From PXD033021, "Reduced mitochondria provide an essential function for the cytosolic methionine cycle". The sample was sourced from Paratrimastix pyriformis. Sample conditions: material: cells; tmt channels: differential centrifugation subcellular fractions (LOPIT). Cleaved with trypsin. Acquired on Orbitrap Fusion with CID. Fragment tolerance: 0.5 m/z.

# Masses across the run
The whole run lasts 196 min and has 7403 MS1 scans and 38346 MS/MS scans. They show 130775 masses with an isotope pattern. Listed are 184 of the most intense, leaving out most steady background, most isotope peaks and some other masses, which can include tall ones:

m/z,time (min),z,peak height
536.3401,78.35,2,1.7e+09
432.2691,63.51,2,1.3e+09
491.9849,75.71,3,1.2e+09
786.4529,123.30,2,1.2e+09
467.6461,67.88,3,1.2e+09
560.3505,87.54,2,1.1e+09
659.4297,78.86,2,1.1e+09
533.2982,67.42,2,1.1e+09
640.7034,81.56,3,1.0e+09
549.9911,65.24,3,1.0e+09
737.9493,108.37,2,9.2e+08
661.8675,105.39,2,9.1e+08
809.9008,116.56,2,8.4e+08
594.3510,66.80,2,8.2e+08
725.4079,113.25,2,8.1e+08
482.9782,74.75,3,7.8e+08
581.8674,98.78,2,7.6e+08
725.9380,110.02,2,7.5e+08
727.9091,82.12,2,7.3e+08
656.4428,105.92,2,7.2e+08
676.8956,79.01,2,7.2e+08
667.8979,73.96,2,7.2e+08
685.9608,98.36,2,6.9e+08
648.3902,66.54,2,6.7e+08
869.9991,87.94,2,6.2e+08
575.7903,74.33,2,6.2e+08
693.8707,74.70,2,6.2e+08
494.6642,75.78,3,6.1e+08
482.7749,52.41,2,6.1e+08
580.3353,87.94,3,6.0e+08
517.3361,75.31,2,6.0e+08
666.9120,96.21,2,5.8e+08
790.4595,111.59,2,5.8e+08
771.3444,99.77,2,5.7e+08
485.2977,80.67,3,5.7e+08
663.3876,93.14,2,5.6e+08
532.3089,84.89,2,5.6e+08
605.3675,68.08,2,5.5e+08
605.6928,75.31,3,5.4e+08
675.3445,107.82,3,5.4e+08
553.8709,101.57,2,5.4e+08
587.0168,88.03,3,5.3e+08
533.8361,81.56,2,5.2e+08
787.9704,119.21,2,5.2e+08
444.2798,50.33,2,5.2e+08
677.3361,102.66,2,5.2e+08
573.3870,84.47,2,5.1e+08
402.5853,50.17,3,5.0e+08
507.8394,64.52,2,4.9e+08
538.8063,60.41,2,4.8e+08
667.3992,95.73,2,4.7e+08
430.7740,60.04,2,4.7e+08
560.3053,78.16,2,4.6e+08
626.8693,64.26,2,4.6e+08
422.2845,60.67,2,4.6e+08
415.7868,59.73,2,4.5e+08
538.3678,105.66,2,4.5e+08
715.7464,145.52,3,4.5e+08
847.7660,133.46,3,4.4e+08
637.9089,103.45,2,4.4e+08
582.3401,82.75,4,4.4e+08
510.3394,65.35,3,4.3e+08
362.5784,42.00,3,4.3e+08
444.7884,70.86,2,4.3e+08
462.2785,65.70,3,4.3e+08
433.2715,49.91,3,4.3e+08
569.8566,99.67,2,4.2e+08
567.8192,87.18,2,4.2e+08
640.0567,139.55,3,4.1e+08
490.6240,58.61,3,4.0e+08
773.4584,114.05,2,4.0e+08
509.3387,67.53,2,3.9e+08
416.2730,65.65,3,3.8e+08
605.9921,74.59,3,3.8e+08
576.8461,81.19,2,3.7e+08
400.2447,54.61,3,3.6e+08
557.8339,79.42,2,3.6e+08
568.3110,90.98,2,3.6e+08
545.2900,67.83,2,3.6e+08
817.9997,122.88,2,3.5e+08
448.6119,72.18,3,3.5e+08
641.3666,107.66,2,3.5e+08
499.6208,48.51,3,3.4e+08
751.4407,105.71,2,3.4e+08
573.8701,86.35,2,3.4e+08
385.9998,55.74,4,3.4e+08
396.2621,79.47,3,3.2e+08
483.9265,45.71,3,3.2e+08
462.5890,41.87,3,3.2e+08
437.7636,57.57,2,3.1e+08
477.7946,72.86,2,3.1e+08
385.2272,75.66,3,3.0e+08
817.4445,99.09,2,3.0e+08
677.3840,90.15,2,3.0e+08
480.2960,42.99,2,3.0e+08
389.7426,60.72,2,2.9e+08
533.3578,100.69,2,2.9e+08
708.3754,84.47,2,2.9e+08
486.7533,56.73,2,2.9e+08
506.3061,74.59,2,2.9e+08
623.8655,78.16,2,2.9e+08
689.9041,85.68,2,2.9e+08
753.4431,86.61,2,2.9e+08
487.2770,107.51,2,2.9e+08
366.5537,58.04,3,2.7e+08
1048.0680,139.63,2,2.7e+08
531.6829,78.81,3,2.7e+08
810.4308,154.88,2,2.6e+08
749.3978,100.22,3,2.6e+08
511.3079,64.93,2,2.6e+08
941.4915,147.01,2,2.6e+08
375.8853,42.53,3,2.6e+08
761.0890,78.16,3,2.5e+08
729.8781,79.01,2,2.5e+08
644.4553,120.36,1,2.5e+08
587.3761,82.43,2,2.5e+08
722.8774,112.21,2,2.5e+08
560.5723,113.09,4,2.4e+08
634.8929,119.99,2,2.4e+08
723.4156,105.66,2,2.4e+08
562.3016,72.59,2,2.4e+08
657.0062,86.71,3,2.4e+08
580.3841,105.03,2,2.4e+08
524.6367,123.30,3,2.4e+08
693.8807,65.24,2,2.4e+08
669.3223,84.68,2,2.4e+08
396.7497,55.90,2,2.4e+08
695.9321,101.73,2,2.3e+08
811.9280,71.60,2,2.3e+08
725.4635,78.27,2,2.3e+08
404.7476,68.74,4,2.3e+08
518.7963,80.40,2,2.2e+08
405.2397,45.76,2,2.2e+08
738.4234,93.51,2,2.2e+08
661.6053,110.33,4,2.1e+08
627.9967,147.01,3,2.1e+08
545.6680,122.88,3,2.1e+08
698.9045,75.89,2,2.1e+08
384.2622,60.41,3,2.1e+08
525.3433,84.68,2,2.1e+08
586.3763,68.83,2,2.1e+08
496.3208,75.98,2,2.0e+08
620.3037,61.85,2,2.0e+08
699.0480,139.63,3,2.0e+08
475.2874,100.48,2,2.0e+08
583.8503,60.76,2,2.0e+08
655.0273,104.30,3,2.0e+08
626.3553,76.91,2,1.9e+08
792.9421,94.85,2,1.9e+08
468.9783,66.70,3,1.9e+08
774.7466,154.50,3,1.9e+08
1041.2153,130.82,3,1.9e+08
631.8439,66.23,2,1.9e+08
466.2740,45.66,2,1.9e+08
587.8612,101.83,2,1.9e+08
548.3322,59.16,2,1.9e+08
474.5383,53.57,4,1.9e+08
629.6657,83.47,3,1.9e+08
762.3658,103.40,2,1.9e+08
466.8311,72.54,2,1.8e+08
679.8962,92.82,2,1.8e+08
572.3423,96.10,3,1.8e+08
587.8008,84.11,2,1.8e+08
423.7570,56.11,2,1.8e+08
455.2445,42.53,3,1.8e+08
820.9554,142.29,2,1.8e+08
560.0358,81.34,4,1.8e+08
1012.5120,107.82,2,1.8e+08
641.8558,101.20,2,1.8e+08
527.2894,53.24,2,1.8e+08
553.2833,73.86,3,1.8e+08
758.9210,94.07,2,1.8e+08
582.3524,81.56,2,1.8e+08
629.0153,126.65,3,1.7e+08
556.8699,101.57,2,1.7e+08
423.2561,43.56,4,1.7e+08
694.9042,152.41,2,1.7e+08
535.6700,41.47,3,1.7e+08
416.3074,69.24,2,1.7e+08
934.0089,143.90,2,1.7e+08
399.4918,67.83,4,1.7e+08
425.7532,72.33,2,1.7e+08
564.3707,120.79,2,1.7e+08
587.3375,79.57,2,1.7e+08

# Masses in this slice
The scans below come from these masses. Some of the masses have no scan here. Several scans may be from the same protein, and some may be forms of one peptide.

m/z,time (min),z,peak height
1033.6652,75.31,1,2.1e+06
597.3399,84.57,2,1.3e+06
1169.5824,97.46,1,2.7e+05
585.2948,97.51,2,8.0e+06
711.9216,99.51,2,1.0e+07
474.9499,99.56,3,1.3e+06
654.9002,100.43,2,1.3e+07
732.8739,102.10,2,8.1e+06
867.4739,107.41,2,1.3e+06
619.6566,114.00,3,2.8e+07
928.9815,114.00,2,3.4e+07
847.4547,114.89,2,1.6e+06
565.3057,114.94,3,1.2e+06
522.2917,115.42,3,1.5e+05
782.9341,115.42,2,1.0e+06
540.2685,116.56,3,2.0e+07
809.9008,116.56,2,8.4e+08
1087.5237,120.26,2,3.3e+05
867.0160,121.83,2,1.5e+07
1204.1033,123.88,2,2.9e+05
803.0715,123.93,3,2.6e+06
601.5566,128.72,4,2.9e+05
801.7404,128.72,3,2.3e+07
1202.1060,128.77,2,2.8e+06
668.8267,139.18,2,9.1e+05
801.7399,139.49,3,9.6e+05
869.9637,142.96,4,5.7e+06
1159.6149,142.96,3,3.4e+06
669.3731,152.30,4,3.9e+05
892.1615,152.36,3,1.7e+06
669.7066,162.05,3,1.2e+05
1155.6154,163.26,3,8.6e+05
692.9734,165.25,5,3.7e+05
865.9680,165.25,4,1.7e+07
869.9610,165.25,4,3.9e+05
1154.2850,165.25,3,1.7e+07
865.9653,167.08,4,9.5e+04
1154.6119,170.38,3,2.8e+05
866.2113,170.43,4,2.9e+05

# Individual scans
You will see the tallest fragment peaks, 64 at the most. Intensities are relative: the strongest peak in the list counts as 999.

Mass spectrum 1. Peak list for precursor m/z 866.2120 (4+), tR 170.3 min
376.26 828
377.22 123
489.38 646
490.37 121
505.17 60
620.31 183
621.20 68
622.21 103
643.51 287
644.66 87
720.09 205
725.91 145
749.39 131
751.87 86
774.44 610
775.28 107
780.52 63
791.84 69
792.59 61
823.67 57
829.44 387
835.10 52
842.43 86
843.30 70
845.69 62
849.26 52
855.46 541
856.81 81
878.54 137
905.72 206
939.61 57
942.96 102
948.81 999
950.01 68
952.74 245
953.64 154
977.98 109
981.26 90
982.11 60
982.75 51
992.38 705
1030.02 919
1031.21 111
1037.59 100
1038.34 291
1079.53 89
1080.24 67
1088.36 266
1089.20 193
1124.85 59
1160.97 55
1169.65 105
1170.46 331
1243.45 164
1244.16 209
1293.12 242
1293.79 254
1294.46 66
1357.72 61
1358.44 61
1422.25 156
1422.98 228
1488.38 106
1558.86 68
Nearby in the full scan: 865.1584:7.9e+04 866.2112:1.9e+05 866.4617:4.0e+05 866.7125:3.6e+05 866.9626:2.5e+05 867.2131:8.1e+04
Ions assigned: y1 +K(tmt) at 376.26, y2 +L at 489.38, y3 +M at 620.31, y4 +E at 749.39, y5 +Q(deam) at 878.54, y7 +FV at 1124.85, y11 at 1558.86, b10^2 at 643.51, b13^2 +PEA at 791.84, b14^2 +T at 842.43, b16^2 +GY at 952.74, b17^2 +G at 981.26, b18^2 +L at 1037.59, b19^2 +T at 1088.36, b20^2 +Y at 1169.65, b21^2 +F at 1243.45, b22^2 +V at 1293.12, y1 iso1 at 377.22, y2 iso1 at 490.37, y3 iso1 at 621.20
Best hit: (tmt)-GQTWGGSLIRPEATGYGLTYFVQ(deam)EMLK(tmt)
Conf.: very high, 98%
Protein: Glutamate dehydrogenase (PAPYR_6291, A0ABQ8UHX7)

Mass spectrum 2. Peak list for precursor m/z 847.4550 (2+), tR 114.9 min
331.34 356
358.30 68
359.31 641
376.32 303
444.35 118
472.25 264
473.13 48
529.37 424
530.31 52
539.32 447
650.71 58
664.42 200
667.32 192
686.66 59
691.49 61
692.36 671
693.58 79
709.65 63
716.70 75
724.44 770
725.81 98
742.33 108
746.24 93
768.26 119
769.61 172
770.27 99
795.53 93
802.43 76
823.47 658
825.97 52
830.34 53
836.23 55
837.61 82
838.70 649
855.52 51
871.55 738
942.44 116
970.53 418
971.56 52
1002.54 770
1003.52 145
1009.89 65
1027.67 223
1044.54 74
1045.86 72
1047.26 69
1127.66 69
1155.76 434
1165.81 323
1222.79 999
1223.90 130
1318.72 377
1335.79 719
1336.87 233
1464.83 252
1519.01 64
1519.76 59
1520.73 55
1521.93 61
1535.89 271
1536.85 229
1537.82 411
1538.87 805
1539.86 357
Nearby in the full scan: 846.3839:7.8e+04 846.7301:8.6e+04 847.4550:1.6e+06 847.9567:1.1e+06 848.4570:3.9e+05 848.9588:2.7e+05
Ions assigned: y1 +K(tmt) at 376.32, y2 +Y at 539.32, y3 +Q at 667.32, y4 +G at 724.44, y5 +F at 871.55, y6 +M at 1002.54, y7 +Y at 1165.81, y8 +G at 1222.79, y9 +I at 1335.79, b1 +(tmt)-E at 359.31, b2 +I at 472.25, b3 +G at 529.37, b4 +Y at 692.36, b5 +M at 823.47, b6 +F at 970.53, b7 +G at 1027.67, b8 +Q at 1155.76, b9 +Y at 1318.72, y1-H2O at 358.30, a1 at 331.34, a2 at 444.35, a4 at 664.42, a5 at 795.53, a6 at 942.44, a8 at 1127.66, p-H2O^2 at 838.70, b2 iso1 at 473.13, b3 iso1 at 530.31, b6 iso1 at 971.56, y6 iso1 at 1003.52, y8 iso1 at 1223.90, y9 iso1 at 1336.87
Best hit: (tmt)-EIGYMFGQYK(tmt)
Conf.: very high, 99%
Protein: Glutamate dehydrogenase (PAPYR_6291, A0ABQ8UHX7)

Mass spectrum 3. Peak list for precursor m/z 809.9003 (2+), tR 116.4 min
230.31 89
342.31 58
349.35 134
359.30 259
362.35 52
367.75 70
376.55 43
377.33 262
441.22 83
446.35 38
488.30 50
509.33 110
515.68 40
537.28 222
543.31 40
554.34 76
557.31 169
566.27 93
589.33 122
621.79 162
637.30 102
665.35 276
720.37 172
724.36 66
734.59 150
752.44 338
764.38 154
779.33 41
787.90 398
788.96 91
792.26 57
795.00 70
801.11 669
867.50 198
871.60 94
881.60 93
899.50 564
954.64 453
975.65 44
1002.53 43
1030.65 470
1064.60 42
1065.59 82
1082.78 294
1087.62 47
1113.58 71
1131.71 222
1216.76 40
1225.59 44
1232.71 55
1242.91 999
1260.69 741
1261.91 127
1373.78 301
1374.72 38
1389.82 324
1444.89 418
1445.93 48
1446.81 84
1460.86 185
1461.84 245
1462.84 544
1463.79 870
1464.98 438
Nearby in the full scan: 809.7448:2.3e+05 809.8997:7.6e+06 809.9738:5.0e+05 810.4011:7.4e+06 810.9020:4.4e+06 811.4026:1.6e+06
Ions assigned: y3 +LAR at 359.30, y4 +E at 488.30, y5 +T at 589.33, y6 +M at 720.37, y7 +F at 867.50, y8 +S at 954.64, y9 +Q at 1082.78, y10 +C(cam) at 1242.91, y10^2 at 621.79, b1 +(tmt)-F at 377.33, b2 +C(cam) at 537.28, b3 +Q at 665.35, b4 +S at 752.44, b5 +F at 899.50, b6 +M at 1030.65, b7 +T at 1131.71, b8 +E at 1260.69, b9 +L at 1373.78, b10 +A at 1444.89, y3-NH3 at 342.31, y9-H2O at 1064.60, y9-NH3 at 1065.59, y10-NH3 at 1225.59, b4-H2O at 734.59, b5-H2O at 881.60, b7-H2O at 1113.58, a1 at 349.35, a2 at 509.33, a3 at 637.30, a4 at 724.36, a5 at 871.60, a6 at 1002.53, a8 at 1232.71, p-H2O^2 at 801.11, b9 iso1 at 1374.72, b10 iso1 at 1445.93
Best hit: (tmt)-FC(cam)QSFMTELAR
Conf.: very high, 99%
Protein: Glutamate dehydrogenase (PAPYR_6291, A0ABQ8UHX7)

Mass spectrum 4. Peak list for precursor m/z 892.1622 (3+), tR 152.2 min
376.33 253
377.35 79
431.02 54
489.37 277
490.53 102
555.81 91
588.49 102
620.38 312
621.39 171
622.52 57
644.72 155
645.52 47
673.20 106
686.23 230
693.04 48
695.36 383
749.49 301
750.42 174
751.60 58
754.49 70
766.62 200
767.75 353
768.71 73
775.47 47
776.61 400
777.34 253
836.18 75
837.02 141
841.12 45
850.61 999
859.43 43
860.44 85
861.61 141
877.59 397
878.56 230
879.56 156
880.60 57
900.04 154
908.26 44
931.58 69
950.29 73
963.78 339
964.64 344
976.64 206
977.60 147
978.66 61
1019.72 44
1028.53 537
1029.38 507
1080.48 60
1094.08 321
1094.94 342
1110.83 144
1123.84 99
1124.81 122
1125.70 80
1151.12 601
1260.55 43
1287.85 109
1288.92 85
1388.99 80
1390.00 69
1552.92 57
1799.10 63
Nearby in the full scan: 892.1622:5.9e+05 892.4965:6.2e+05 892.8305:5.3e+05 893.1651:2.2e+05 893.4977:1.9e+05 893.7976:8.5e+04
Against scan 1, the neutral mass is about 787.35 Da lighter. Shared peaks include that scan's y1, y2, y3 and y4.
Ions assigned: y1 +K(tmt) at 376.33, y2 +L at 489.37, y3 +M at 620.38, y4 +E at 749.49, y5 +Q at 877.59, y6 +V at 976.64, y7 +F at 1123.84, b10 at 1287.85, b10^2 at 644.72, b11^2 +T at 695.36, b12^2 +Y at 776.61, b15^2 +FVQ at 963.78, b16^2 +E at 1028.53, b13-H2O^2 at 841.12, y1 iso1 at 377.35, y2 iso1 at 490.53, y4 iso1 at 750.42, y5 iso1 at 878.56, y6 iso1 at 977.60, b10 iso1 at 1288.92
Best hit: (tmt)-IRPEATGYGLTYFVQEMLK(tmt)
Conf.: very high, 99%
Protein: Glutamate dehydrogenase (PAPYR_6291, A0ABQ8UHX7)

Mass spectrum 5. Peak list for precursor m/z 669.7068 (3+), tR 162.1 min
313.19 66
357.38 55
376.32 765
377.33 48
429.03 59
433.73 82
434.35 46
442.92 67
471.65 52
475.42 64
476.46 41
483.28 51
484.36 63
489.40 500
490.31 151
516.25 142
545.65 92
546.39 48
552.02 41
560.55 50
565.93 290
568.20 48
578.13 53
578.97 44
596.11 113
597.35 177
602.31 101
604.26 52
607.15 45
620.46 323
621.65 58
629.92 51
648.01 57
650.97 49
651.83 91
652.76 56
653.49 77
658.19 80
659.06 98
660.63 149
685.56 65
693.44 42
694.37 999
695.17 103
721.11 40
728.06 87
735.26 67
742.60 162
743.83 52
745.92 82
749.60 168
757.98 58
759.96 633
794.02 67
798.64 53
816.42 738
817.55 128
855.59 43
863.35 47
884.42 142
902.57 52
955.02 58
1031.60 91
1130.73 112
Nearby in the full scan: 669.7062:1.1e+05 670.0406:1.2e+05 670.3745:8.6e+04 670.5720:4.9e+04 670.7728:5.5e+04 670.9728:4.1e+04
Relative to scan 4, the neutral mass is about 667.37 Da lighter. Shared peaks include scan 4's y1, y2 and y4. Moved by the same mass, divided by the ion's charge: that scan's b12^2 to 442.92 (b6^2 here), b15^2 to 629.92 (b9^2 here).
Ions assigned: y1 +K(tmt) at 376.32, y2 +L at 489.40, y4 +EM at 749.60, b6 at 884.42, b6^2 at 442.92, b7 +F at 1031.60, b7^2 at 516.25, b8 +V at 1130.73, b8^2 at 565.93, b9^2 +Q at 629.92, b11^2 +EM at 759.96, b12^2 +L at 816.42, b6-H2O^2 at 433.73, a5 at 693.44, b4-H2O or y3-H2O at 602.31, y3 or b4 at 620.46, b10^2 or y9^2 at 694.37, y1 iso1 at 377.33, y2 iso1 at 490.31
Best hit: (tmt)-GYGLTYFVQEMLK(tmt)
Conf.: very high, 99%
Protein: Glutamate dehydrogenase (PAPYR_6291, A0ABQ8UHX7)

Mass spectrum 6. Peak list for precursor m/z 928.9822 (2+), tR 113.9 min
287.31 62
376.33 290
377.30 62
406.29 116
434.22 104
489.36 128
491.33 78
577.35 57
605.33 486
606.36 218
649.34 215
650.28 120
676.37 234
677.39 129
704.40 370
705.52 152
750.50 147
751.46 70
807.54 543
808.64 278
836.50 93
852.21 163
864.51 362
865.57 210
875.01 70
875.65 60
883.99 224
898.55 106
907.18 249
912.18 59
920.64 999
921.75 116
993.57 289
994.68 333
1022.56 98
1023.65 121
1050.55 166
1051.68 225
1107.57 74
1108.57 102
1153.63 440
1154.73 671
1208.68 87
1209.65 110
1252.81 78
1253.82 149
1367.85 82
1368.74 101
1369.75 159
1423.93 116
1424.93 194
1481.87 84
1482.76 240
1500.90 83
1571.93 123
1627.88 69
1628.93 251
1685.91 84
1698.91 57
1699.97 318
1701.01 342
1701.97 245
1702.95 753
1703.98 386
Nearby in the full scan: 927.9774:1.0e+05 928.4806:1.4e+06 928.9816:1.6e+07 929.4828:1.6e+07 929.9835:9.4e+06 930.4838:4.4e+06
Ions assigned: y1 +K(tmt) at 376.33, y2 +L at 489.36, y3 +C(cam) at 649.34, y4 +T at 750.50, y5 +G at 807.54, y6 +W at 993.57, y7 +C(cam) at 1153.63, y8 +V at 1252.81, y10 +GN at 1423.93, b1 +(tmt)-G at 287.31, b2 +F at 434.22, b3 +G at 491.33, b4 +N at 605.33, b5 +V at 704.40, b6 +C(cam) at 864.51, b7 +W at 1050.55, b8 +G at 1107.57, b9 +T at 1208.68, b10 +C(cam) at 1368.74, b11 +L at 1481.87, a2 at 406.29, a5 at 676.37, a6 at 836.50, a7 at 1022.56, y1 iso1 at 377.30, b4 iso1 at 606.36, y3 iso1 at 650.28, b5 iso1 at 705.52, y4 iso1 at 751.46, y5 iso1 at 808.64, b6 iso1 at 865.57
Best hit: (tmt)-GFGNVC(cam)WGTC(cam)LK(tmt)
Conf.: very high, 99%
Protein: Glutamate dehydrogenase (PAPYR_6291, A0ABQ8UHX7)

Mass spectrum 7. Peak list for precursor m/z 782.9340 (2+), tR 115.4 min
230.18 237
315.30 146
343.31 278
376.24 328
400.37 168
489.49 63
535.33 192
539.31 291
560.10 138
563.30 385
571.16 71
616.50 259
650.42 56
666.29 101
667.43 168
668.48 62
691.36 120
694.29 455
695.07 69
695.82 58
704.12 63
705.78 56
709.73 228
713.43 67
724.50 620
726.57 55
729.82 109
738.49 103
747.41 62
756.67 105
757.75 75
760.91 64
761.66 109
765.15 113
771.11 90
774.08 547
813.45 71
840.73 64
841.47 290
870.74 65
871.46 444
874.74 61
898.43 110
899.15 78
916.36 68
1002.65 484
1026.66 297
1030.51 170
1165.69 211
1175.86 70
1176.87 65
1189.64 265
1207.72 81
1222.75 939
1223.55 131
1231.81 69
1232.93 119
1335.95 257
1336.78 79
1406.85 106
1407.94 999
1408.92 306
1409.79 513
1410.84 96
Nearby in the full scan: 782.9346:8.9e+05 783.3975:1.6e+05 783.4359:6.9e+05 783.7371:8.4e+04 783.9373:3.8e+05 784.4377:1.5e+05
Relative to scan 2, the neutral mass is about 129.04 Da lighter. The peaks in common include scan 2's y1, y2, y3, y4, y5, y6, y7 and y8. Shifted by that mass: that scan's b2 to 343.31 (b1 here), b3 to 400.37 (b2 here), b4 to 563.30 (b3 here), b5 to 694.29 (b4 here), b6 to 841.47 (b5 here).
Ions assigned: y1 +K(tmt) at 376.24, y2 +Y at 539.31, y3 +Q at 667.43, y4 +G at 724.50, y5 +F at 871.46, y6 +M at 1002.65, y7 +Y at 1165.69, y8 +G at 1222.75, b1 +(tmt)-I at 343.31, b2 +G at 400.37, b3 +Y at 563.30, b4 +M at 694.29, b5 +F at 841.47, b6 +G at 898.43, b7 +Q at 1026.66, b8 +Y at 1189.64, y3-NH3 at 650.42, a1 at 315.30, a3 at 535.33, a5 at 813.45, p-H2O^2 at 774.08, y3 iso1 at 668.48
Best hit: (tmt)-IGYMFGQYK(tmt)
Conf.: very high, 99%
Protein: Glutamate dehydrogenase (PAPYR_6291, A0ABQ8UHX7)

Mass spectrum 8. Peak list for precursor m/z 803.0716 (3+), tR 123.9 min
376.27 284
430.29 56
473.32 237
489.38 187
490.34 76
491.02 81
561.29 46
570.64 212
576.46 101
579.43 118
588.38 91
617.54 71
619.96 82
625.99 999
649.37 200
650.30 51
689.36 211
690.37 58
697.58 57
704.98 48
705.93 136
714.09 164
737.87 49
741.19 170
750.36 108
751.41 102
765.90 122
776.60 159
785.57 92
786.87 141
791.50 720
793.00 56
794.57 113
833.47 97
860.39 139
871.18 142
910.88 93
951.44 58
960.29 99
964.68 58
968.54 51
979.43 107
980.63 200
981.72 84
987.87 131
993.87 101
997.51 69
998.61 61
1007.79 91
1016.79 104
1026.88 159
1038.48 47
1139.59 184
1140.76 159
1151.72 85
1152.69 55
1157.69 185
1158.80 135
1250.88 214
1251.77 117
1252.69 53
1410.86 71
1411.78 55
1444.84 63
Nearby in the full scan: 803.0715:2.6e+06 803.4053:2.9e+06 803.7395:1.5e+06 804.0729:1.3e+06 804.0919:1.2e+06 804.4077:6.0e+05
Compared with scan 6, the neutral mass is about 550.24 Da heavier. The peaks in common include that scan's y1, y2, y3 and y4.
Ions assigned: y1 +K(tmt) at 376.27, y2 +L at 489.38, y3 +C(cam) at 649.37, y4 +T at 750.36, y6 +W(kyn)G at 997.51, y7 +C(cam) at 1157.69, y7^2 at 579.43, y13^2 at 860.39, b2 +(tmt)-TV at 430.29, b4 +C(cam)V at 689.36, b5 +S at 776.60, b6 +G at 833.47, b9 +FGN at 1151.72, b9^2 at 576.46, b10 +V at 1250.88, b10^2 at 625.99, b11 +C(cam) at 1410.86, b15^2 at 960.29, b16^2 +L at 1016.79, y7-H2O at 1139.59, y8-H2O^2 at 619.96, b14-H2O^2 at 871.18, b16-H2O^2 at 1007.79, y2 iso1 at 490.34, y3 iso1 at 650.30, b4 iso1 at 690.37, y7-H2O iso1 at 1140.76, b9 iso1 at 1152.69, y7 iso1 at 1158.80, b10 iso1 at 1251.77, b11 iso1 at 1411.78
Best hit: (tmt)-TVC(cam)VSGFGNVC(cam)W(kyn)GTC(cam)LK(tmt)
Conf.: high, 85%
Also possible: something unlisted (very low, 15%)
Protein: Glutamate dehydrogenase (PAPYR_6291, A0ABQ8UHX7)

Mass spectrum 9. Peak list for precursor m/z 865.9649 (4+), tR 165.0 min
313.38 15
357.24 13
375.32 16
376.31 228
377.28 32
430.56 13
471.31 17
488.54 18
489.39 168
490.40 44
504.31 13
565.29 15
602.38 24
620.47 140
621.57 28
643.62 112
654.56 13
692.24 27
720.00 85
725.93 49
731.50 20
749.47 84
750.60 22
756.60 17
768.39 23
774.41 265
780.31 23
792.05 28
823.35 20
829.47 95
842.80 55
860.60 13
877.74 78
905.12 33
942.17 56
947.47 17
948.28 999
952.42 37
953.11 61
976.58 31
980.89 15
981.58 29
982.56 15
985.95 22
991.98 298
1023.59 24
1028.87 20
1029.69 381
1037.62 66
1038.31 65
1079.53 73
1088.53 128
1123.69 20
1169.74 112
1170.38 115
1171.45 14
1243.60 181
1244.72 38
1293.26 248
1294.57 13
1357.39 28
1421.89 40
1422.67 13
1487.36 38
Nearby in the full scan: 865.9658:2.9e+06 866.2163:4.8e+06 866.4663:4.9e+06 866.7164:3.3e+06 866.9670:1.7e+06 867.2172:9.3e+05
Compared with scan 1, the neutral mass is about 0.99 Da lighter. Shared peaks include scan 1's b16^2, b18^2, b20^2, b21^2, y1, y2, y3 and y4.
Ions assigned: y1 +K(tmt) at 376.31, y2 +L at 489.39, y3 +M at 620.47, y4 +E at 749.47, y6 +VQ at 976.58, y7 +F at 1123.69, b10^2 at 643.62, b13^2 +PEA at 792.05, b16^2 +TGY at 952.42, b18^2 +GL at 1037.62, b20^2 +TY at 1169.74, b21^2 +F at 1243.60, y3-H2O at 602.38, y17^2 or b19^2 at 1088.53, y1 iso1 at 377.28, y2 iso1 at 490.40, y3 iso1 at 621.57, y4 iso1 at 750.60
Best hit: (tmt)-GQTWGGSLIRPEATGYGLTYFVQEMLK(tmt)
Conf.: very high, 99%
Protein: Glutamate dehydrogenase (PAPYR_6291, A0ABQ8UHX7)

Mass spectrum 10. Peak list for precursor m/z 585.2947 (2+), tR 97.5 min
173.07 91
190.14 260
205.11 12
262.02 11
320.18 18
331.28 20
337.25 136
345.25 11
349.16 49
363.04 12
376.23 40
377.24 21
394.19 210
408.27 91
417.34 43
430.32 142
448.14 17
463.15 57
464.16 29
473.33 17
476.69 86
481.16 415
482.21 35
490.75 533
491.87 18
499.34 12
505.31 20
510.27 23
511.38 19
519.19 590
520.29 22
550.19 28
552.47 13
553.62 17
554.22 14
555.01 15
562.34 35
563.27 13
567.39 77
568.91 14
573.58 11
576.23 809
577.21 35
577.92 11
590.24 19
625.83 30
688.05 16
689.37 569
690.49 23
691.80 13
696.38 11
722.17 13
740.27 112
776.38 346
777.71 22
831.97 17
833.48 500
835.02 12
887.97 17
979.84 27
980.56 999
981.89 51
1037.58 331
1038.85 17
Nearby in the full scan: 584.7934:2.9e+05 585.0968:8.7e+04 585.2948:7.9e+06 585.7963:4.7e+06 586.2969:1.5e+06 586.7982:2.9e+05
Compared with scan 8, the neutral mass is about 1237.62 Da lighter. Recurring here: that scan's b2, b4, b5 and b6.
Ions assigned: y2 +GN at 190.14, y3 +F at 337.25, y4 +G at 394.19, y5 +S at 481.16, y7 +C(cam)V at 740.27, b2 +(tmt)-TV at 430.32, b4 +C(cam)V at 689.37, b5 +S at 776.38, b6 +G at 833.48, b7 +F at 980.56, b8 +G at 1037.58, y2-NH3 at 173.07, y4-H2O at 376.23, y5-H2O at 463.15, p-H2O^2 at 576.23, y5 iso1 at 482.21, b4 iso1 at 690.49
Best hit: (tmt)-TVC(cam)VSGFGN
Conf.: very high, 99%
Protein: Glutamate dehydrogenase (PAPYR_6291, A0ABQ8UHX7)

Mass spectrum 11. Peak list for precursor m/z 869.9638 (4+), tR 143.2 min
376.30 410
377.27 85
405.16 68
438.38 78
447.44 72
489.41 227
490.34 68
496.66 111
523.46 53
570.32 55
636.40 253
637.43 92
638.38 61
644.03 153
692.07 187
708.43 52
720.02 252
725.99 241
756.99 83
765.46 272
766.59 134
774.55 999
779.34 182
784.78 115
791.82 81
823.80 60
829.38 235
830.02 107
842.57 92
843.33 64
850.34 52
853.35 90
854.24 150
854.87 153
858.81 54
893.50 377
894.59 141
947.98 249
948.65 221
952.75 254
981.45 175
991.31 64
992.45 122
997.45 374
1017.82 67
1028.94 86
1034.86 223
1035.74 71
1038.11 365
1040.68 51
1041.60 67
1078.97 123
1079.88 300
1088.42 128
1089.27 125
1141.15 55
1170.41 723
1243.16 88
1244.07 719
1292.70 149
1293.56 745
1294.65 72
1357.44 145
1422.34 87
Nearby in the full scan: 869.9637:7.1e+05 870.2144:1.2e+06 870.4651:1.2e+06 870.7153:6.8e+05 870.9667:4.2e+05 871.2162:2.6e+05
Against scan 9, the neutral mass is about 16.00 Da heavier. The peaks in common include that scan's b13^2, b16^2, b21^2, y1 and y2. Moved by the same mass: scan 9's y3 to 636.40, y4 to 765.46, y6 to 992.45.
Ions assigned: y1 +K(tmt) at 376.30, y2 +L at 489.41, y3 +M(ox) at 636.40, y4 +E at 765.46, y5 +Q at 893.50, y5^2 at 447.44, y6 +V at 992.45, y7^2 +F at 570.32, y14^2 at 947.98, y20^3 at 858.81, b11^2 at 692.07, b13^2 +EA at 791.82, b14^2 +T at 842.57, b16^2 +GY at 952.75, b17^2 +G at 981.45, b19^2 +LT at 1088.42, b21^2 +YF at 1243.16, b22^2 +V at 1292.70, y1 iso1 at 377.27, y2 iso1 at 490.34, y3 iso1 at 637.43, y4 iso1 at 766.59, y5 iso1 at 894.59
Best hit: (tmt)-GQTWGGSLIRPEATGYGLTYFVQEM(ox)LK(tmt)
Conf.: very high, 99%
Protein: Glutamate dehydrogenase (PAPYR_6291, A0ABQ8UHX7)

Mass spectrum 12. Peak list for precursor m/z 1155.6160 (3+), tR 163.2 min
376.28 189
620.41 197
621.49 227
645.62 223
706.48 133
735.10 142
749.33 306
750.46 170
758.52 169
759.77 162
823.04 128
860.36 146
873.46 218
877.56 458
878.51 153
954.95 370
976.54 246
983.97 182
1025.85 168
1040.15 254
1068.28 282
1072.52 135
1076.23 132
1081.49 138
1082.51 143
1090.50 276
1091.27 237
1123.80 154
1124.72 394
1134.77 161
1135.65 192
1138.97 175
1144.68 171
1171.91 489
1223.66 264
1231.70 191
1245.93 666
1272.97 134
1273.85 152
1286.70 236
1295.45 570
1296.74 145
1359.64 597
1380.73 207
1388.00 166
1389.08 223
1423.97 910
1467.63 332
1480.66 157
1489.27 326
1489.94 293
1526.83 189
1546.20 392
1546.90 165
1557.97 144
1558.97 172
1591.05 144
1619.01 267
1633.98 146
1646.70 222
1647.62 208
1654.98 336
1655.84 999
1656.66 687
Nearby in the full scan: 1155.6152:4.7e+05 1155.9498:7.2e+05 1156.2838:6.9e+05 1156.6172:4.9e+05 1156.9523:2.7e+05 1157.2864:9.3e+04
Compared with scan 9, the neutral mass is about 4.00 Da heavier. The peaks in common include that scan's y1, y3, y4, y6 and y7. Moved by the same mass, divided by the ion's charge: that scan's b10^2 to 645.62, b20^2 to 1171.91.
Ions assigned: y1 +K(tmt) at 376.28, y3 +ML at 620.41, y4 +E at 749.33, y5 +Q at 877.56, y6 +V at 976.54, y7 +F at 1123.80, y8 +Y at 1286.70, y11 +GLT at 1557.97, y23^2 at 1380.73, y24^3 +W(kyn) at 983.97, b4 at 706.48, b10^2 at 645.62, b12^2 +PE at 758.52, b15^2 +ATG at 873.46, b16^2 +Y at 954.95, b19^2 +GLT at 1090.50, b20^2 +Y at 1171.91, y4 iso1 at 750.46, y5 iso1 at 878.51
Best hit: (tmt)-GQTW(kyn)GGSLIRPEATGYGLTYFVQEMLK(tmt)
Conf.: moderate, 80%
Also possible: something unlisted (very low, 20%)
Protein: Glutamate dehydrogenase (PAPYR_6291, A0ABQ8UHX7), if the peptide is right

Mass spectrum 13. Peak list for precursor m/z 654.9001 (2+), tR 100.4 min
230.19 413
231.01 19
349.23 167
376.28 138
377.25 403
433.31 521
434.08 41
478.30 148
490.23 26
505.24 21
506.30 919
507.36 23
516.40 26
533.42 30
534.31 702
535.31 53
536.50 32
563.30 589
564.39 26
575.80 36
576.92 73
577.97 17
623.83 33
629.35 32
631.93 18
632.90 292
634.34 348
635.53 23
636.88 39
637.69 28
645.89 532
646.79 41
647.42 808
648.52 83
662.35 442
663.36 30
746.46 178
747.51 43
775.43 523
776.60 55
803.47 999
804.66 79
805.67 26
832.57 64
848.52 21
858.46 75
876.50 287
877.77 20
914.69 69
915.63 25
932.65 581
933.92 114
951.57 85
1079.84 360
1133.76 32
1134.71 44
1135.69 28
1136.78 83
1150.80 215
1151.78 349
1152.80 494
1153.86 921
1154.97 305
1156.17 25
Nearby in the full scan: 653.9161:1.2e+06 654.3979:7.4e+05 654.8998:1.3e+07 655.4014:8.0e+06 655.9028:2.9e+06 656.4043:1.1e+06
Ions assigned: y1 +K(tmt) at 376.28, y2 +G at 433.31, y3 +T at 534.31, y4 +L at 647.42, y5 +V at 746.46, y6 +G at 803.47, y7 +E at 932.65, b1 +(tmt)-F at 377.25, b2 +E at 506.30, b3 +G at 563.30, b4 +V at 662.35, b5 +L at 775.43, b6 +T at 876.50, y3-H2O at 516.40, y4-H2O at 629.35, y7-H2O at 914.69, b6-H2O at 858.46, a1 at 349.23, a2 at 478.30, a6 at 848.52, p-H2O^2 at 645.89, b2 iso1 at 507.36, b3 iso1 at 564.39, y4 iso1 at 648.52, b4 iso1 at 663.36, b5 iso1 at 776.60, y6 iso1 at 804.66
Best hit: (tmt)-FEGVLTGK(tmt)
Conf.: very high, 99%
Protein: Glutamate dehydrogenase (PAPYR_6291, A0ABQ8UHX7)

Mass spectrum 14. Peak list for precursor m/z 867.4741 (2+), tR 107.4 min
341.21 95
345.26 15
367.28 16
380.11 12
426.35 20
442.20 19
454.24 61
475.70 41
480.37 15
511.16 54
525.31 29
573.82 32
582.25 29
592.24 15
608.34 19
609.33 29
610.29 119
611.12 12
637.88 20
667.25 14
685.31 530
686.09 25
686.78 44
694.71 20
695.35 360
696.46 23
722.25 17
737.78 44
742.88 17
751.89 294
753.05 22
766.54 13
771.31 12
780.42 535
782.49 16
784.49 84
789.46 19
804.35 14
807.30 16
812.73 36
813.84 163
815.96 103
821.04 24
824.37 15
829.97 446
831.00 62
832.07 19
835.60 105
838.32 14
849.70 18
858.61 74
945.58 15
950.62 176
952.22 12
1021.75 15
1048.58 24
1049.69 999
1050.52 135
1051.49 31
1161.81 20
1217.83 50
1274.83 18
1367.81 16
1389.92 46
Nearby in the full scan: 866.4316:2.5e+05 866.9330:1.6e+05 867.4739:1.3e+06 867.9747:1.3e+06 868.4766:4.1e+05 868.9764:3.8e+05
Ions assigned: y4 at 345.26, y8 at 685.31, y9 +V at 784.49, b6 at 835.60, b7 +D at 950.62, b8 +V at 1049.69, b10 +PA at 1217.83, b11 +G at 1274.83, b12 +D at 1389.92, b12^2 at 695.35, b13^2 +I at 751.89, b14^2 +G at 780.42, b15^2 +V at 829.97, p-H2O^2 at 858.61, b8 iso1 at 1050.52
Best hit: (tmt)-HIGANIDVPAGDIGVG
Conf.: very high, 99%
Protein: Glutamate dehydrogenase (PAPYR_6291, A0ABQ8UHX7)

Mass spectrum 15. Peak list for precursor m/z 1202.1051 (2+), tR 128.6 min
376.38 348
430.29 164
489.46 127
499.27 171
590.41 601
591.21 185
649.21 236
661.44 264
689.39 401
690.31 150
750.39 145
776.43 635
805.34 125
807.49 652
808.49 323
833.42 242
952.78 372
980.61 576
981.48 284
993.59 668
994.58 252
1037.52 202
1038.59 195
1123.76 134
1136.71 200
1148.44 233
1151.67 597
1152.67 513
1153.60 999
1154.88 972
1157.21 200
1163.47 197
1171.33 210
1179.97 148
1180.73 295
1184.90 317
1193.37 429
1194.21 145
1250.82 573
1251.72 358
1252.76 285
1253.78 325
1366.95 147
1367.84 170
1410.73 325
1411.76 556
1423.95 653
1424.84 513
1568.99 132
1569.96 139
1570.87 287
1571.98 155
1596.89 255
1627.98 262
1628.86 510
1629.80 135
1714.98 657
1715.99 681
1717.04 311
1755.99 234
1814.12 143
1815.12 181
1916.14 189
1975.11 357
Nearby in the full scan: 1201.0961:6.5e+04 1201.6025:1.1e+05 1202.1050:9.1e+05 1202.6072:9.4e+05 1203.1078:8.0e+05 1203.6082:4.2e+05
Against scan 8, the neutral mass is about 4.00 Da lighter. Shared peaks include scan 8's b6, b9, b10, b11, y1, y2, y3 and y4. Moved by the same mass: scan 8's y6 to 993.59, y7 to 1153.60.
Ions assigned: y1 +K(tmt) at 376.38, y2 +L at 489.46, y3 +C(cam) at 649.21, y4 +T at 750.39, y5 +G at 807.49, y6 +W at 993.59, y7 +C(cam) at 1153.60, y9 +NV at 1366.95, y10 +G at 1423.95, y11 +F at 1570.87, y12 +G at 1627.98, y13 +S at 1714.98, y14 +V at 1814.12, b2 +(tmt)-TV at 430.29, b3 +C(cam) at 590.41, b4 +V at 689.39, b5 +S at 776.43, b6 +G at 833.42, b7 +F at 980.61, b8 +G at 1037.52, b9 +N at 1151.67, b10 +V at 1250.82, b11 +C(cam) at 1410.73, b12 +W at 1596.89, y7-NH3 at 1136.71, a4 at 661.44, a9 at 1123.76, a6 or y12-H2O^2 at 805.34, p-H2O^2 at 1193.37, b4 iso1 at 690.31, y5 iso1 at 808.49, b7 iso1 at 981.48, y6 iso1 at 994.58, b9 iso1 at 1152.67, b10 iso1 at 1251.72, y10 iso1 at 1424.84, y11 iso1 at 1571.98, y13 iso1 at 1715.99, y14 iso1 at 1815.12
Best hit: (tmt)-TVC(cam)VSGFGNVC(cam)WGTC(cam)LK(tmt)
Conf.: very high, 99%
Protein: Glutamate dehydrogenase (PAPYR_6291, A0ABQ8UHX7)

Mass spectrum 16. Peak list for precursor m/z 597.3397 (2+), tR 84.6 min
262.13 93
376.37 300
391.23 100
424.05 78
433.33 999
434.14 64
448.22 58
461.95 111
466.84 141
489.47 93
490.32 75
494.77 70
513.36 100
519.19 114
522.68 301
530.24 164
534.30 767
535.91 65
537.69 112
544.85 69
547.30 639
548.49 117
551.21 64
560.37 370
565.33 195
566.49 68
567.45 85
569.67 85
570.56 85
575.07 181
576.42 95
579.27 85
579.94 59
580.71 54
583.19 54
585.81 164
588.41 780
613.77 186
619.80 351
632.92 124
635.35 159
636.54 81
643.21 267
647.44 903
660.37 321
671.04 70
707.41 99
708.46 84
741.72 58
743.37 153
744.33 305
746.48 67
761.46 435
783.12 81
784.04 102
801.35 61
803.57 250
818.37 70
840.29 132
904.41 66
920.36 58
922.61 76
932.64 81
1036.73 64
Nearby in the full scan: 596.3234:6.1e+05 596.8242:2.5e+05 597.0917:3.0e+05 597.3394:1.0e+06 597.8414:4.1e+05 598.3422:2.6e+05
Compared with scan 13, the neutral mass is about 115.12 Da lighter. Shared peaks include scan 13's y1, y2, y3, y4, y5, y6 and y7. Shifted by that mass: that scan's b1 to 262.13 (b2 here), b2 to 391.23 (b3 here), b3 to 448.22 (b4 here), b4 to 547.30 (b5 here), b5 to 660.37 (b6 here).
Ions assigned: y1 +K(tmt) at 376.37, y2 +G at 433.33, y3 +T at 534.30, y4 +L at 647.44, y5 +V at 746.48, y6 +G at 803.57, y7 +E at 932.64, y7^2 at 466.84, b2 +NF at 262.13, b3 +E at 391.23, b4 +G at 448.22, b5 +V at 547.30, b6 +L at 660.37, b7 +T at 761.46, b8 +G at 818.37, b5-NH3 at 530.24, b7-H2O at 743.37, b8-NH3 at 801.35, p-H2O^2 at 588.41, y2 iso1 at 434.14, b5 iso1 at 548.49
Best hit: NFEGVLTGK(tmt)
Conf.: very high, 99%
Protein: Glutamate dehydrogenase (PAPYR_6291, A0ABQ8UHX7)

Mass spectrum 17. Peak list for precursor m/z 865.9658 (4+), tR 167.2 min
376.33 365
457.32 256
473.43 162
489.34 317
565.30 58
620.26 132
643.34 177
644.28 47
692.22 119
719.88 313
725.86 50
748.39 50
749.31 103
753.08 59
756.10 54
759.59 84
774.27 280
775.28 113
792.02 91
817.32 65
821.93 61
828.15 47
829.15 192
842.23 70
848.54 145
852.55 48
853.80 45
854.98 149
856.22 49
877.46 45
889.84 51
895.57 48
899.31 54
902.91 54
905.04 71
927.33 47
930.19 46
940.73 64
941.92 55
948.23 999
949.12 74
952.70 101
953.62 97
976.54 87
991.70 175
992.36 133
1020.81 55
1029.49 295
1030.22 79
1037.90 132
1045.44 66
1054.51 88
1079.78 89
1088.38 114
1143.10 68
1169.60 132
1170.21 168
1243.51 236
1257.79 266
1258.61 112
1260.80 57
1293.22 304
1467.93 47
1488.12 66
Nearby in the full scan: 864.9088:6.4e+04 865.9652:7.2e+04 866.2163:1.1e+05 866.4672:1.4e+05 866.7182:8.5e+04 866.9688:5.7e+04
The same precursor as scan 9, but 2 min later. Shared peaks include that scan's b18^2, b20^2, b21^2, y1, y2, y3, y4 and y6.
Ions assigned: y1 +K(tmt) at 376.33, y2 +L at 489.34, y3 +M at 620.26, y4 +E at 749.31, y5 +Q at 877.46, y6 +V at 976.54, b5 at 759.59, b10^2 at 643.34, b11^2 +P at 692.22, b13^2 +EA at 792.02, b16^2 +TGY at 952.70, b18^2 +GL at 1037.90, b20^2 +TY at 1169.60, b21^2 +F at 1243.51, a10 at 1257.79, b19^2 or y17^2 at 1088.38
Best hit: (tmt)-GQTWGGSLIRPEATGYGLTYFVQEMLK(tmt)
Conf.: very high, 99%
Protein: Glutamate dehydrogenase (PAPYR_6291, A0ABQ8UHX7)

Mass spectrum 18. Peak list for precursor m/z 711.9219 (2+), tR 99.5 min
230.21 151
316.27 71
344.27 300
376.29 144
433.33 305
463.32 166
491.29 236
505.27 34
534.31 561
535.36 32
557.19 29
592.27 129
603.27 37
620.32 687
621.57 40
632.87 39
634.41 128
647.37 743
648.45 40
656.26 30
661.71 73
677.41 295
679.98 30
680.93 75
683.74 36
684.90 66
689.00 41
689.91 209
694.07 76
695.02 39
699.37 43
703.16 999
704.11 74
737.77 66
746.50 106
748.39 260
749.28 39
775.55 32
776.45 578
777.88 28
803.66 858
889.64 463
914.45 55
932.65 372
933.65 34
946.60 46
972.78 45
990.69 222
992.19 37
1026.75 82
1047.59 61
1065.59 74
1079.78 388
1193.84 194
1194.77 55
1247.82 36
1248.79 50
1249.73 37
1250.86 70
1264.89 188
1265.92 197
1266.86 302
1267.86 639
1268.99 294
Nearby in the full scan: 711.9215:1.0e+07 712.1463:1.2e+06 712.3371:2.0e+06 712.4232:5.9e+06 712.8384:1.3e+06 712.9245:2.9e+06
Against scan 16, this peptide measures about 229.16 Da heavier. Recurring here: scan 16's y1, y2, y3, y4, y5, y6 and y7. Moved by the same mass: scan 16's b2 to 491.29, b3 to 620.32, b4 to 677.41, b5 to 776.45, b6 to 889.64.
Ions assigned: y1 +K(tmt) at 376.29, y2 +G at 433.33, y3 +T at 534.31, y4 +L at 647.37, y5 +V at 746.50, y6 +G at 803.66, y7 +E at 932.65, y8 +F at 1079.78, b1 +(tmt)-N at 344.27, b2 +F at 491.29, b3 +E at 620.32, b4 +G at 677.41, b5 +V at 776.45, b6 +L at 889.64, b7 +T at 990.69, b8 +G at 1047.59, b3-NH3 at 603.27, a1 at 316.27, a2 at 463.32, a3 at 592.27, a5 at 748.39, p-H2O^2 at 703.16, y3 iso1 at 535.36, y4 iso1 at 648.45, y7 iso1 at 933.65
Best hit: (tmt)-NFEGVLTGK(tmt)
Conf.: very high, 99%
Protein: Glutamate dehydrogenase (PAPYR_6291, A0ABQ8UHX7)

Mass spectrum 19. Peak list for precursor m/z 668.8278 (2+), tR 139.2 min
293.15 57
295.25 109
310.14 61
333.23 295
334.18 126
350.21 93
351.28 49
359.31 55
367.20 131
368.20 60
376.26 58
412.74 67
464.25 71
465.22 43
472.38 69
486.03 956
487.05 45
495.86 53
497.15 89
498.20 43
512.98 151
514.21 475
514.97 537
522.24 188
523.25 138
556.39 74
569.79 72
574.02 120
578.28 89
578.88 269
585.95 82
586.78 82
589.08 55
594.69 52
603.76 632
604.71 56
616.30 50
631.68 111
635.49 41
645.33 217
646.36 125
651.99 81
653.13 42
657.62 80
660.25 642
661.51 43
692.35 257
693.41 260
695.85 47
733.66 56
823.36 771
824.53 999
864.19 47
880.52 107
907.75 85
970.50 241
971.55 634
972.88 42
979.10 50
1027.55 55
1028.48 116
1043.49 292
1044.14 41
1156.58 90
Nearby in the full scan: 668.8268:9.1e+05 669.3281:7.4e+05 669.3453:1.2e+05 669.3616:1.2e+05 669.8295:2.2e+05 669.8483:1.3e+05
Against scan 2, the neutral mass is about 357.25 Da lighter. Shared peaks include that scan's b1, b2, b4, b5, b6 and b7. Moved by the same mass: scan 2's y3 to 310.14 (y2 here), y4 to 367.20 (y3 here), y5 to 514.21 (y4 here), y6 to 645.33 (y5 here).
Ions assigned: y2 +QY at 310.14, y3 +G at 367.20, y4 +F at 514.21, y5 +M at 645.33, b1 +(tmt)-E at 359.31, b2 +I at 472.38, b4 +GY at 692.35, b5 +M at 823.36, b6 +F at 970.50, b7 +G at 1027.55, y2-NH3 at 293.15, y3-NH3 at 350.21, y4-NH3 at 497.15, p-H2O^2 at 660.25
Best hit: (tmt)-EIGYMFGQY
Conf.: very high, 99%
Protein: Glutamate dehydrogenase (PAPYR_6291, A0ABQ8UHX7)

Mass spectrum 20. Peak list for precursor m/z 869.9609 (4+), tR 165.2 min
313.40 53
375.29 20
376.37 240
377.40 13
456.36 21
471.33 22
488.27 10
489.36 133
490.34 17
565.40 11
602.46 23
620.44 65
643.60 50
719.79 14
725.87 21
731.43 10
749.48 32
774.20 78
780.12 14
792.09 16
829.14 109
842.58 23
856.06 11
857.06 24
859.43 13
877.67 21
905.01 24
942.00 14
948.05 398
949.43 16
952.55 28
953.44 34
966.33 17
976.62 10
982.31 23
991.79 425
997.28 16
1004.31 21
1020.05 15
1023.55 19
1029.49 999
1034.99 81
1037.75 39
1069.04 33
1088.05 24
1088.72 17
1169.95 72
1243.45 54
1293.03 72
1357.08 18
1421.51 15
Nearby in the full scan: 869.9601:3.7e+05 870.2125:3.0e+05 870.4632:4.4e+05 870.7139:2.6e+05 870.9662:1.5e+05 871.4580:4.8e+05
The same precursor as scan 11, but 22 min later. Shared peaks include that scan's b14^2, b16^2, b21^2, b22^2, y1, y2 and y14^2.
Ions assigned: y1 +K(tmt) at 376.37, y2 +L at 489.36, y14^2 at 948.05, b10^2 at 643.60, b14^2 at 842.58, b16^2 +GY at 952.55, b18^2 +GL at 1037.75, b20^2 +TY at 1169.95, b21^2 +F at 1243.45, b22^2 +V at 1293.03, y2-H2O at 471.33, y1 iso1 at 377.40, y2 iso1 at 490.34
Best hit: (tmt)-GQTWGGSLIRPEATGYGLTYFVQEM(ox)LK(tmt)
Conf.: high, 95%
Protein: Glutamate dehydrogenase (PAPYR_6291, A0ABQ8UHX7)

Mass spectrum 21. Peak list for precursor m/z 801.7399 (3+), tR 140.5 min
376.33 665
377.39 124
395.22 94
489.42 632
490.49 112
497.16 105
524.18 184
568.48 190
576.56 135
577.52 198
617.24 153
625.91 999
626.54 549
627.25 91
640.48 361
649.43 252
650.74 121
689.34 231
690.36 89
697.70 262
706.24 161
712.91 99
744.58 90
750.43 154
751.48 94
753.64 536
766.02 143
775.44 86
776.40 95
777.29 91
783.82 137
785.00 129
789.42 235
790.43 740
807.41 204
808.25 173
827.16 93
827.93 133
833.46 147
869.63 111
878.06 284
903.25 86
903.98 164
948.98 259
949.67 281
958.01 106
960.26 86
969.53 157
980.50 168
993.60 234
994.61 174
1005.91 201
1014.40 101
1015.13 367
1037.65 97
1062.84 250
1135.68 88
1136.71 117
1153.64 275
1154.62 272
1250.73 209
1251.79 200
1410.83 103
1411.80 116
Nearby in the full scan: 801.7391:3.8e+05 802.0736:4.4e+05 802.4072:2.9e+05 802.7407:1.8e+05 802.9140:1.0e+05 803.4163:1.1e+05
Same neutral mass as scan 15, at another charge, but 12 min later. The peaks in common include scan 15's b11, y1, y2, y3, y4, y5, y6 and y7.
Ions assigned: y1 +K(tmt) at 376.33, y2 +L at 489.42, y3 +C(cam) at 649.43, y4 +T at 750.43, y5 +G at 807.41, y6 +W at 993.60, y7 +C(cam) at 1153.64, y7^2 at 577.52, b4 at 689.34, b5 +S at 776.40, b6 +G at 833.46, b7 +F at 980.50, b9^2 +GN at 576.56, b10 +V at 1250.73, b10^2 at 625.91, b11 +C(cam) at 1410.83, b11^2 at 706.24, b14^2 +WGT at 878.06, b15^2 +C(cam) at 958.01, b15-H2O^2 at 948.98, y1 iso1 at 377.39, y2 iso1 at 490.49, b4 iso1 at 690.36, y4 iso1 at 751.48, y6 iso1 at 994.61, b10 iso1 at 1251.79
Best hit: (tmt)-TVC(cam)VSGFGNVC(cam)WGTC(cam)LK(tmt)
Conf.: very high, 99%
Protein: Glutamate dehydrogenase (PAPYR_6291, A0ABQ8UHX7)

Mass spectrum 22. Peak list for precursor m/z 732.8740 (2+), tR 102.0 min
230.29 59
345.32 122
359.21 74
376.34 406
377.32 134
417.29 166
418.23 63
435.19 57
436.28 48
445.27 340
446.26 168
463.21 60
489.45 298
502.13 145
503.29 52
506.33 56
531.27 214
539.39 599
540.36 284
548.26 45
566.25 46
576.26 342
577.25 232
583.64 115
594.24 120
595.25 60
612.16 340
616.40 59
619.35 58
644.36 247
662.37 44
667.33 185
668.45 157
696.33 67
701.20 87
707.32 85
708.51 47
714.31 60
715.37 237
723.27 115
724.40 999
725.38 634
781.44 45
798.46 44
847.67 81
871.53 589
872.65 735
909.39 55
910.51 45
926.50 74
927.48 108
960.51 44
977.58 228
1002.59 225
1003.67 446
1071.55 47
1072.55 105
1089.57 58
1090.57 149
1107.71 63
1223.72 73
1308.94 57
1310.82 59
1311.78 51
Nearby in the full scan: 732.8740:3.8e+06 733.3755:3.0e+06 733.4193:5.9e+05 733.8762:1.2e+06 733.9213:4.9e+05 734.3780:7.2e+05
Compared with scan 2, the neutral mass is about 229.16 Da lighter. Shared peaks include that scan's y1, y2, y3, y5 and y6. Moved by the same mass: scan 2's b4 to 463.21, b5 to 594.24, b7 to 798.46, b8 to 926.50, b9 to 1089.57.
Ions assigned: y1 +K(tmt) at 376.34, y2 +Y at 539.39, y3 +Q at 667.33, y5 +FG at 871.53, y6 +M at 1002.59, y6^2 at 502.13, y7^2 +Y at 583.64, y8^2 +G at 612.16, b4 at 463.21, b5 +M at 594.24, b7 +FG at 798.46, b8 +Q at 926.50, b9 +Y at 1089.57, y1-NH3 at 359.21, b4-H2O at 445.27, b5-H2O at 576.26, b6-H2O at 723.27, b8-NH3 at 909.39, b9-H2O at 1071.55, b9-NH3 at 1072.55, a4 at 435.19, a5 at 566.25, y1 iso1 at 377.32, y2 iso1 at 540.36, b5 iso1 at 595.25
Best hit: EIGYMFGQYK(tmt)
Conf.: very high, 99%
Protein: Glutamate dehydrogenase (PAPYR_6291, A0ABQ8UHX7)

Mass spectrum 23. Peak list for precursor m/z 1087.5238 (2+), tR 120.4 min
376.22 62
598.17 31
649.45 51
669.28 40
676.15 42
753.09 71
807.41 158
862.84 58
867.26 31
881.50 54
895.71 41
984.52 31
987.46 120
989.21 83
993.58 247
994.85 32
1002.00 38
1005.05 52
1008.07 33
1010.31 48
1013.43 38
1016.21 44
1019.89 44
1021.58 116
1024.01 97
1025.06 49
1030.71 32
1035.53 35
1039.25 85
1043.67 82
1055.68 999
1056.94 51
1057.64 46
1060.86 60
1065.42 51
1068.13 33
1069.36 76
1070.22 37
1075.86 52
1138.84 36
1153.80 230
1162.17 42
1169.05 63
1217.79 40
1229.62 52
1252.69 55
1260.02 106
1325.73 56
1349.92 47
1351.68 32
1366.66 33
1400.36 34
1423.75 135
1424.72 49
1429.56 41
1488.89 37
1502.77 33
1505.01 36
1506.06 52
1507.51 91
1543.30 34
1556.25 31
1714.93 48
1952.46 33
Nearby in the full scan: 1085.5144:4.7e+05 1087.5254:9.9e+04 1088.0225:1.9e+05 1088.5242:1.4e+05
Compared with scan 15, the neutral mass is about 229.16 Da lighter. The peaks in common include scan 15's y1, y3, y5, y6, y7, y9, y10 and y13. Moved by the same mass: scan 15's b10 to 1021.58.
Ions assigned: y1 +K(tmt) at 376.22, y3 +C(cam)L at 649.45, y5 +GT at 807.41, y6 +W at 993.58, y7 +C(cam) at 1153.80, y8 +V at 1252.69, y9 +N at 1366.66, y10 +G at 1423.75, y13 +SGF at 1714.93, y15^2 +C(cam)V at 987.46, b10 at 1021.58, b14-H2O at 1507.51
Best hit: TVC(cam)VSGFGNVC(cam)WGTC(cam)LK(tmt)
Conf.: very high, 99%
Protein: Glutamate dehydrogenase (PAPYR_6291, A0ABQ8UHX7)

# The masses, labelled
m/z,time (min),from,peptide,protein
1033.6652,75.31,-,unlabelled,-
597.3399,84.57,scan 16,NFEGVLTGK(tmt),Glutamate dehydrogenase (A0ABQ8UHX7)
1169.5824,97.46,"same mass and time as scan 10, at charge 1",(tmt)-TVC(cam)VSGFGN,Glutamate dehydrogenase (A0ABQ8UHX7)
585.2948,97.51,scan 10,(tmt)-TVC(cam)VSGFGN,Glutamate dehydrogenase (A0ABQ8UHX7)
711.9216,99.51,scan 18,(tmt)-NFEGVLTGK(tmt),Glutamate dehydrogenase (A0ABQ8UHX7)
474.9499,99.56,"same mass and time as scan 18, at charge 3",(tmt)-NFEGVLTGK(tmt),Glutamate dehydrogenase (A0ABQ8UHX7)
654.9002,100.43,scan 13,(tmt)-FEGVLTGK(tmt),Glutamate dehydrogenase (A0ABQ8UHX7)
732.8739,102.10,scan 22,EIGYMFGQYK(tmt),Glutamate dehydrogenase (A0ABQ8UHX7)
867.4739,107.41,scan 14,(tmt)-HIGANIDVPAGDIGVG,Glutamate dehydrogenase (A0ABQ8UHX7)
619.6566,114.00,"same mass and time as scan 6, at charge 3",(tmt)-GFGNVC(cam)WGTC(cam)LK(tmt),Glutamate dehydrogenase (A0ABQ8UHX7)
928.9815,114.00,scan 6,(tmt)-GFGNVC(cam)WGTC(cam)LK(tmt),Glutamate dehydrogenase (A0ABQ8UHX7)
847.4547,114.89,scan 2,(tmt)-EIGYMFGQYK(tmt),Glutamate dehydrogenase (A0ABQ8UHX7)
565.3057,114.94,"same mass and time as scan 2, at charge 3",(tmt)-EIGYMFGQYK(tmt),Glutamate dehydrogenase (A0ABQ8UHX7)
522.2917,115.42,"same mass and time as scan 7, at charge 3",(tmt)-IGYMFGQYK(tmt),Glutamate dehydrogenase (A0ABQ8UHX7)
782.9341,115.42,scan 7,(tmt)-IGYMFGQYK(tmt),Glutamate dehydrogenase (A0ABQ8UHX7)
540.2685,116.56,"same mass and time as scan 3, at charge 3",(tmt)-FC(cam)QSFMTELAR,Glutamate dehydrogenase (A0ABQ8UHX7)
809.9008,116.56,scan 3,(tmt)-FC(cam)QSFMTELAR,Glutamate dehydrogenase (A0ABQ8UHX7)
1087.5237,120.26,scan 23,TVC(cam)VSGFGNVC(cam)WGTC(cam)LK(tmt),Glutamate dehydrogenase (A0ABQ8UHX7)
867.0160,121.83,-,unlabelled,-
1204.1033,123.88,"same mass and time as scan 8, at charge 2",(tmt)-TVC(cam)VSGFGNVC(cam)W(kyn)GTC(cam)LK(tmt),Glutamate dehydrogenase (A0ABQ8UHX7)
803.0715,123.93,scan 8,(tmt)-TVC(cam)VSGFGNVC(cam)W(kyn)GTC(cam)LK(tmt),Glutamate dehydrogenase (A0ABQ8UHX7)
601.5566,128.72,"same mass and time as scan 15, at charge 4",(tmt)-TVC(cam)VSGFGNVC(cam)WGTC(cam)LK(tmt),Glutamate dehydrogenase (A0ABQ8UHX7)
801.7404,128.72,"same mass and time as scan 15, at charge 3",(tmt)-TVC(cam)VSGFGNVC(cam)WGTC(cam)LK(tmt),Glutamate dehydrogenase (A0ABQ8UHX7)
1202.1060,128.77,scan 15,(tmt)-TVC(cam)VSGFGNVC(cam)WGTC(cam)LK(tmt),Glutamate dehydrogenase (A0ABQ8UHX7)
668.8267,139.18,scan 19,(tmt)-EIGYMFGQY,Glutamate dehydrogenase (A0ABQ8UHX7)
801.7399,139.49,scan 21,(tmt)-TVC(cam)VSGFGNVC(cam)WGTC(cam)LK(tmt),Glutamate dehydrogenase (A0ABQ8UHX7)
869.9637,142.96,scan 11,(tmt)-GQTWGGSLIRPEATGYGLTYFVQEM(ox)LK(tmt),Glutamate dehydrogenase (A0ABQ8UHX7)
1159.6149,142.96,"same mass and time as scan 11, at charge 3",(tmt)-GQTWGGSLIRPEATGYGLTYFVQEM(ox)LK(tmt),Glutamate dehydrogenase (A0ABQ8UHX7)
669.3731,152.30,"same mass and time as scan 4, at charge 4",(tmt)-IRPEATGYGLTYFVQEMLK(tmt),Glutamate dehydrogenase (A0ABQ8UHX7)
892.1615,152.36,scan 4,(tmt)-IRPEATGYGLTYFVQEMLK(tmt),Glutamate dehydrogenase (A0ABQ8UHX7)
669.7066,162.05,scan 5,(tmt)-GYGLTYFVQEMLK(tmt),Glutamate dehydrogenase (A0ABQ8UHX7)
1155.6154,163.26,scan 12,(tmt)-GQTW(kyn)GGSLIRPEATGYGLTYFVQEMLK(tmt) (uncertain),"Glutamate dehydrogenase (A0ABQ8UHX7), if the peptide is right"
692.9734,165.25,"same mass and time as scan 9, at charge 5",(tmt)-GQTWGGSLIRPEATGYGLTYFVQEMLK(tmt),Glutamate dehydrogenase (A0ABQ8UHX7)
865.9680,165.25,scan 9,(tmt)-GQTWGGSLIRPEATGYGLTYFVQEMLK(tmt),Glutamate dehydrogenase (A0ABQ8UHX7)
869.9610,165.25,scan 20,(tmt)-GQTWGGSLIRPEATGYGLTYFVQEM(ox)LK(tmt),Glutamate dehydrogenase (A0ABQ8UHX7)
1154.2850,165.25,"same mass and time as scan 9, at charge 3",(tmt)-GQTWGGSLIRPEATGYGLTYFVQEMLK(tmt),Glutamate dehydrogenase (A0ABQ8UHX7)
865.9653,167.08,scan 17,(tmt)-GQTWGGSLIRPEATGYGLTYFVQEMLK(tmt),Glutamate dehydrogenase (A0ABQ8UHX7)
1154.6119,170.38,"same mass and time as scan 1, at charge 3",(tmt)-GQTWGGSLIRPEATGYGLTYFVQ(deam)EMLK(tmt),Glutamate dehydrogenase (A0ABQ8UHX7)
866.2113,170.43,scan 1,(tmt)-GQTWGGSLIRPEATGYGLTYFVQ(deam)EMLK(tmt),Glutamate dehydrogenase (A0ABQ8UHX7)

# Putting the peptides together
- Scans 1, 2, 3, 4, 5, 6, 7, 8, 9, 10, 11, 13, 14, 15, 16, 17, 18, 19, 20, 21, 22 and 23: 13 peptides of Glutamate dehydrogenase (PAPYR_6291, A0ABQ8UHX7). These scans cover residues 144-170, 173-182, 187-222 and 232-248 of its 447 residues. Scan 12 may belong here too.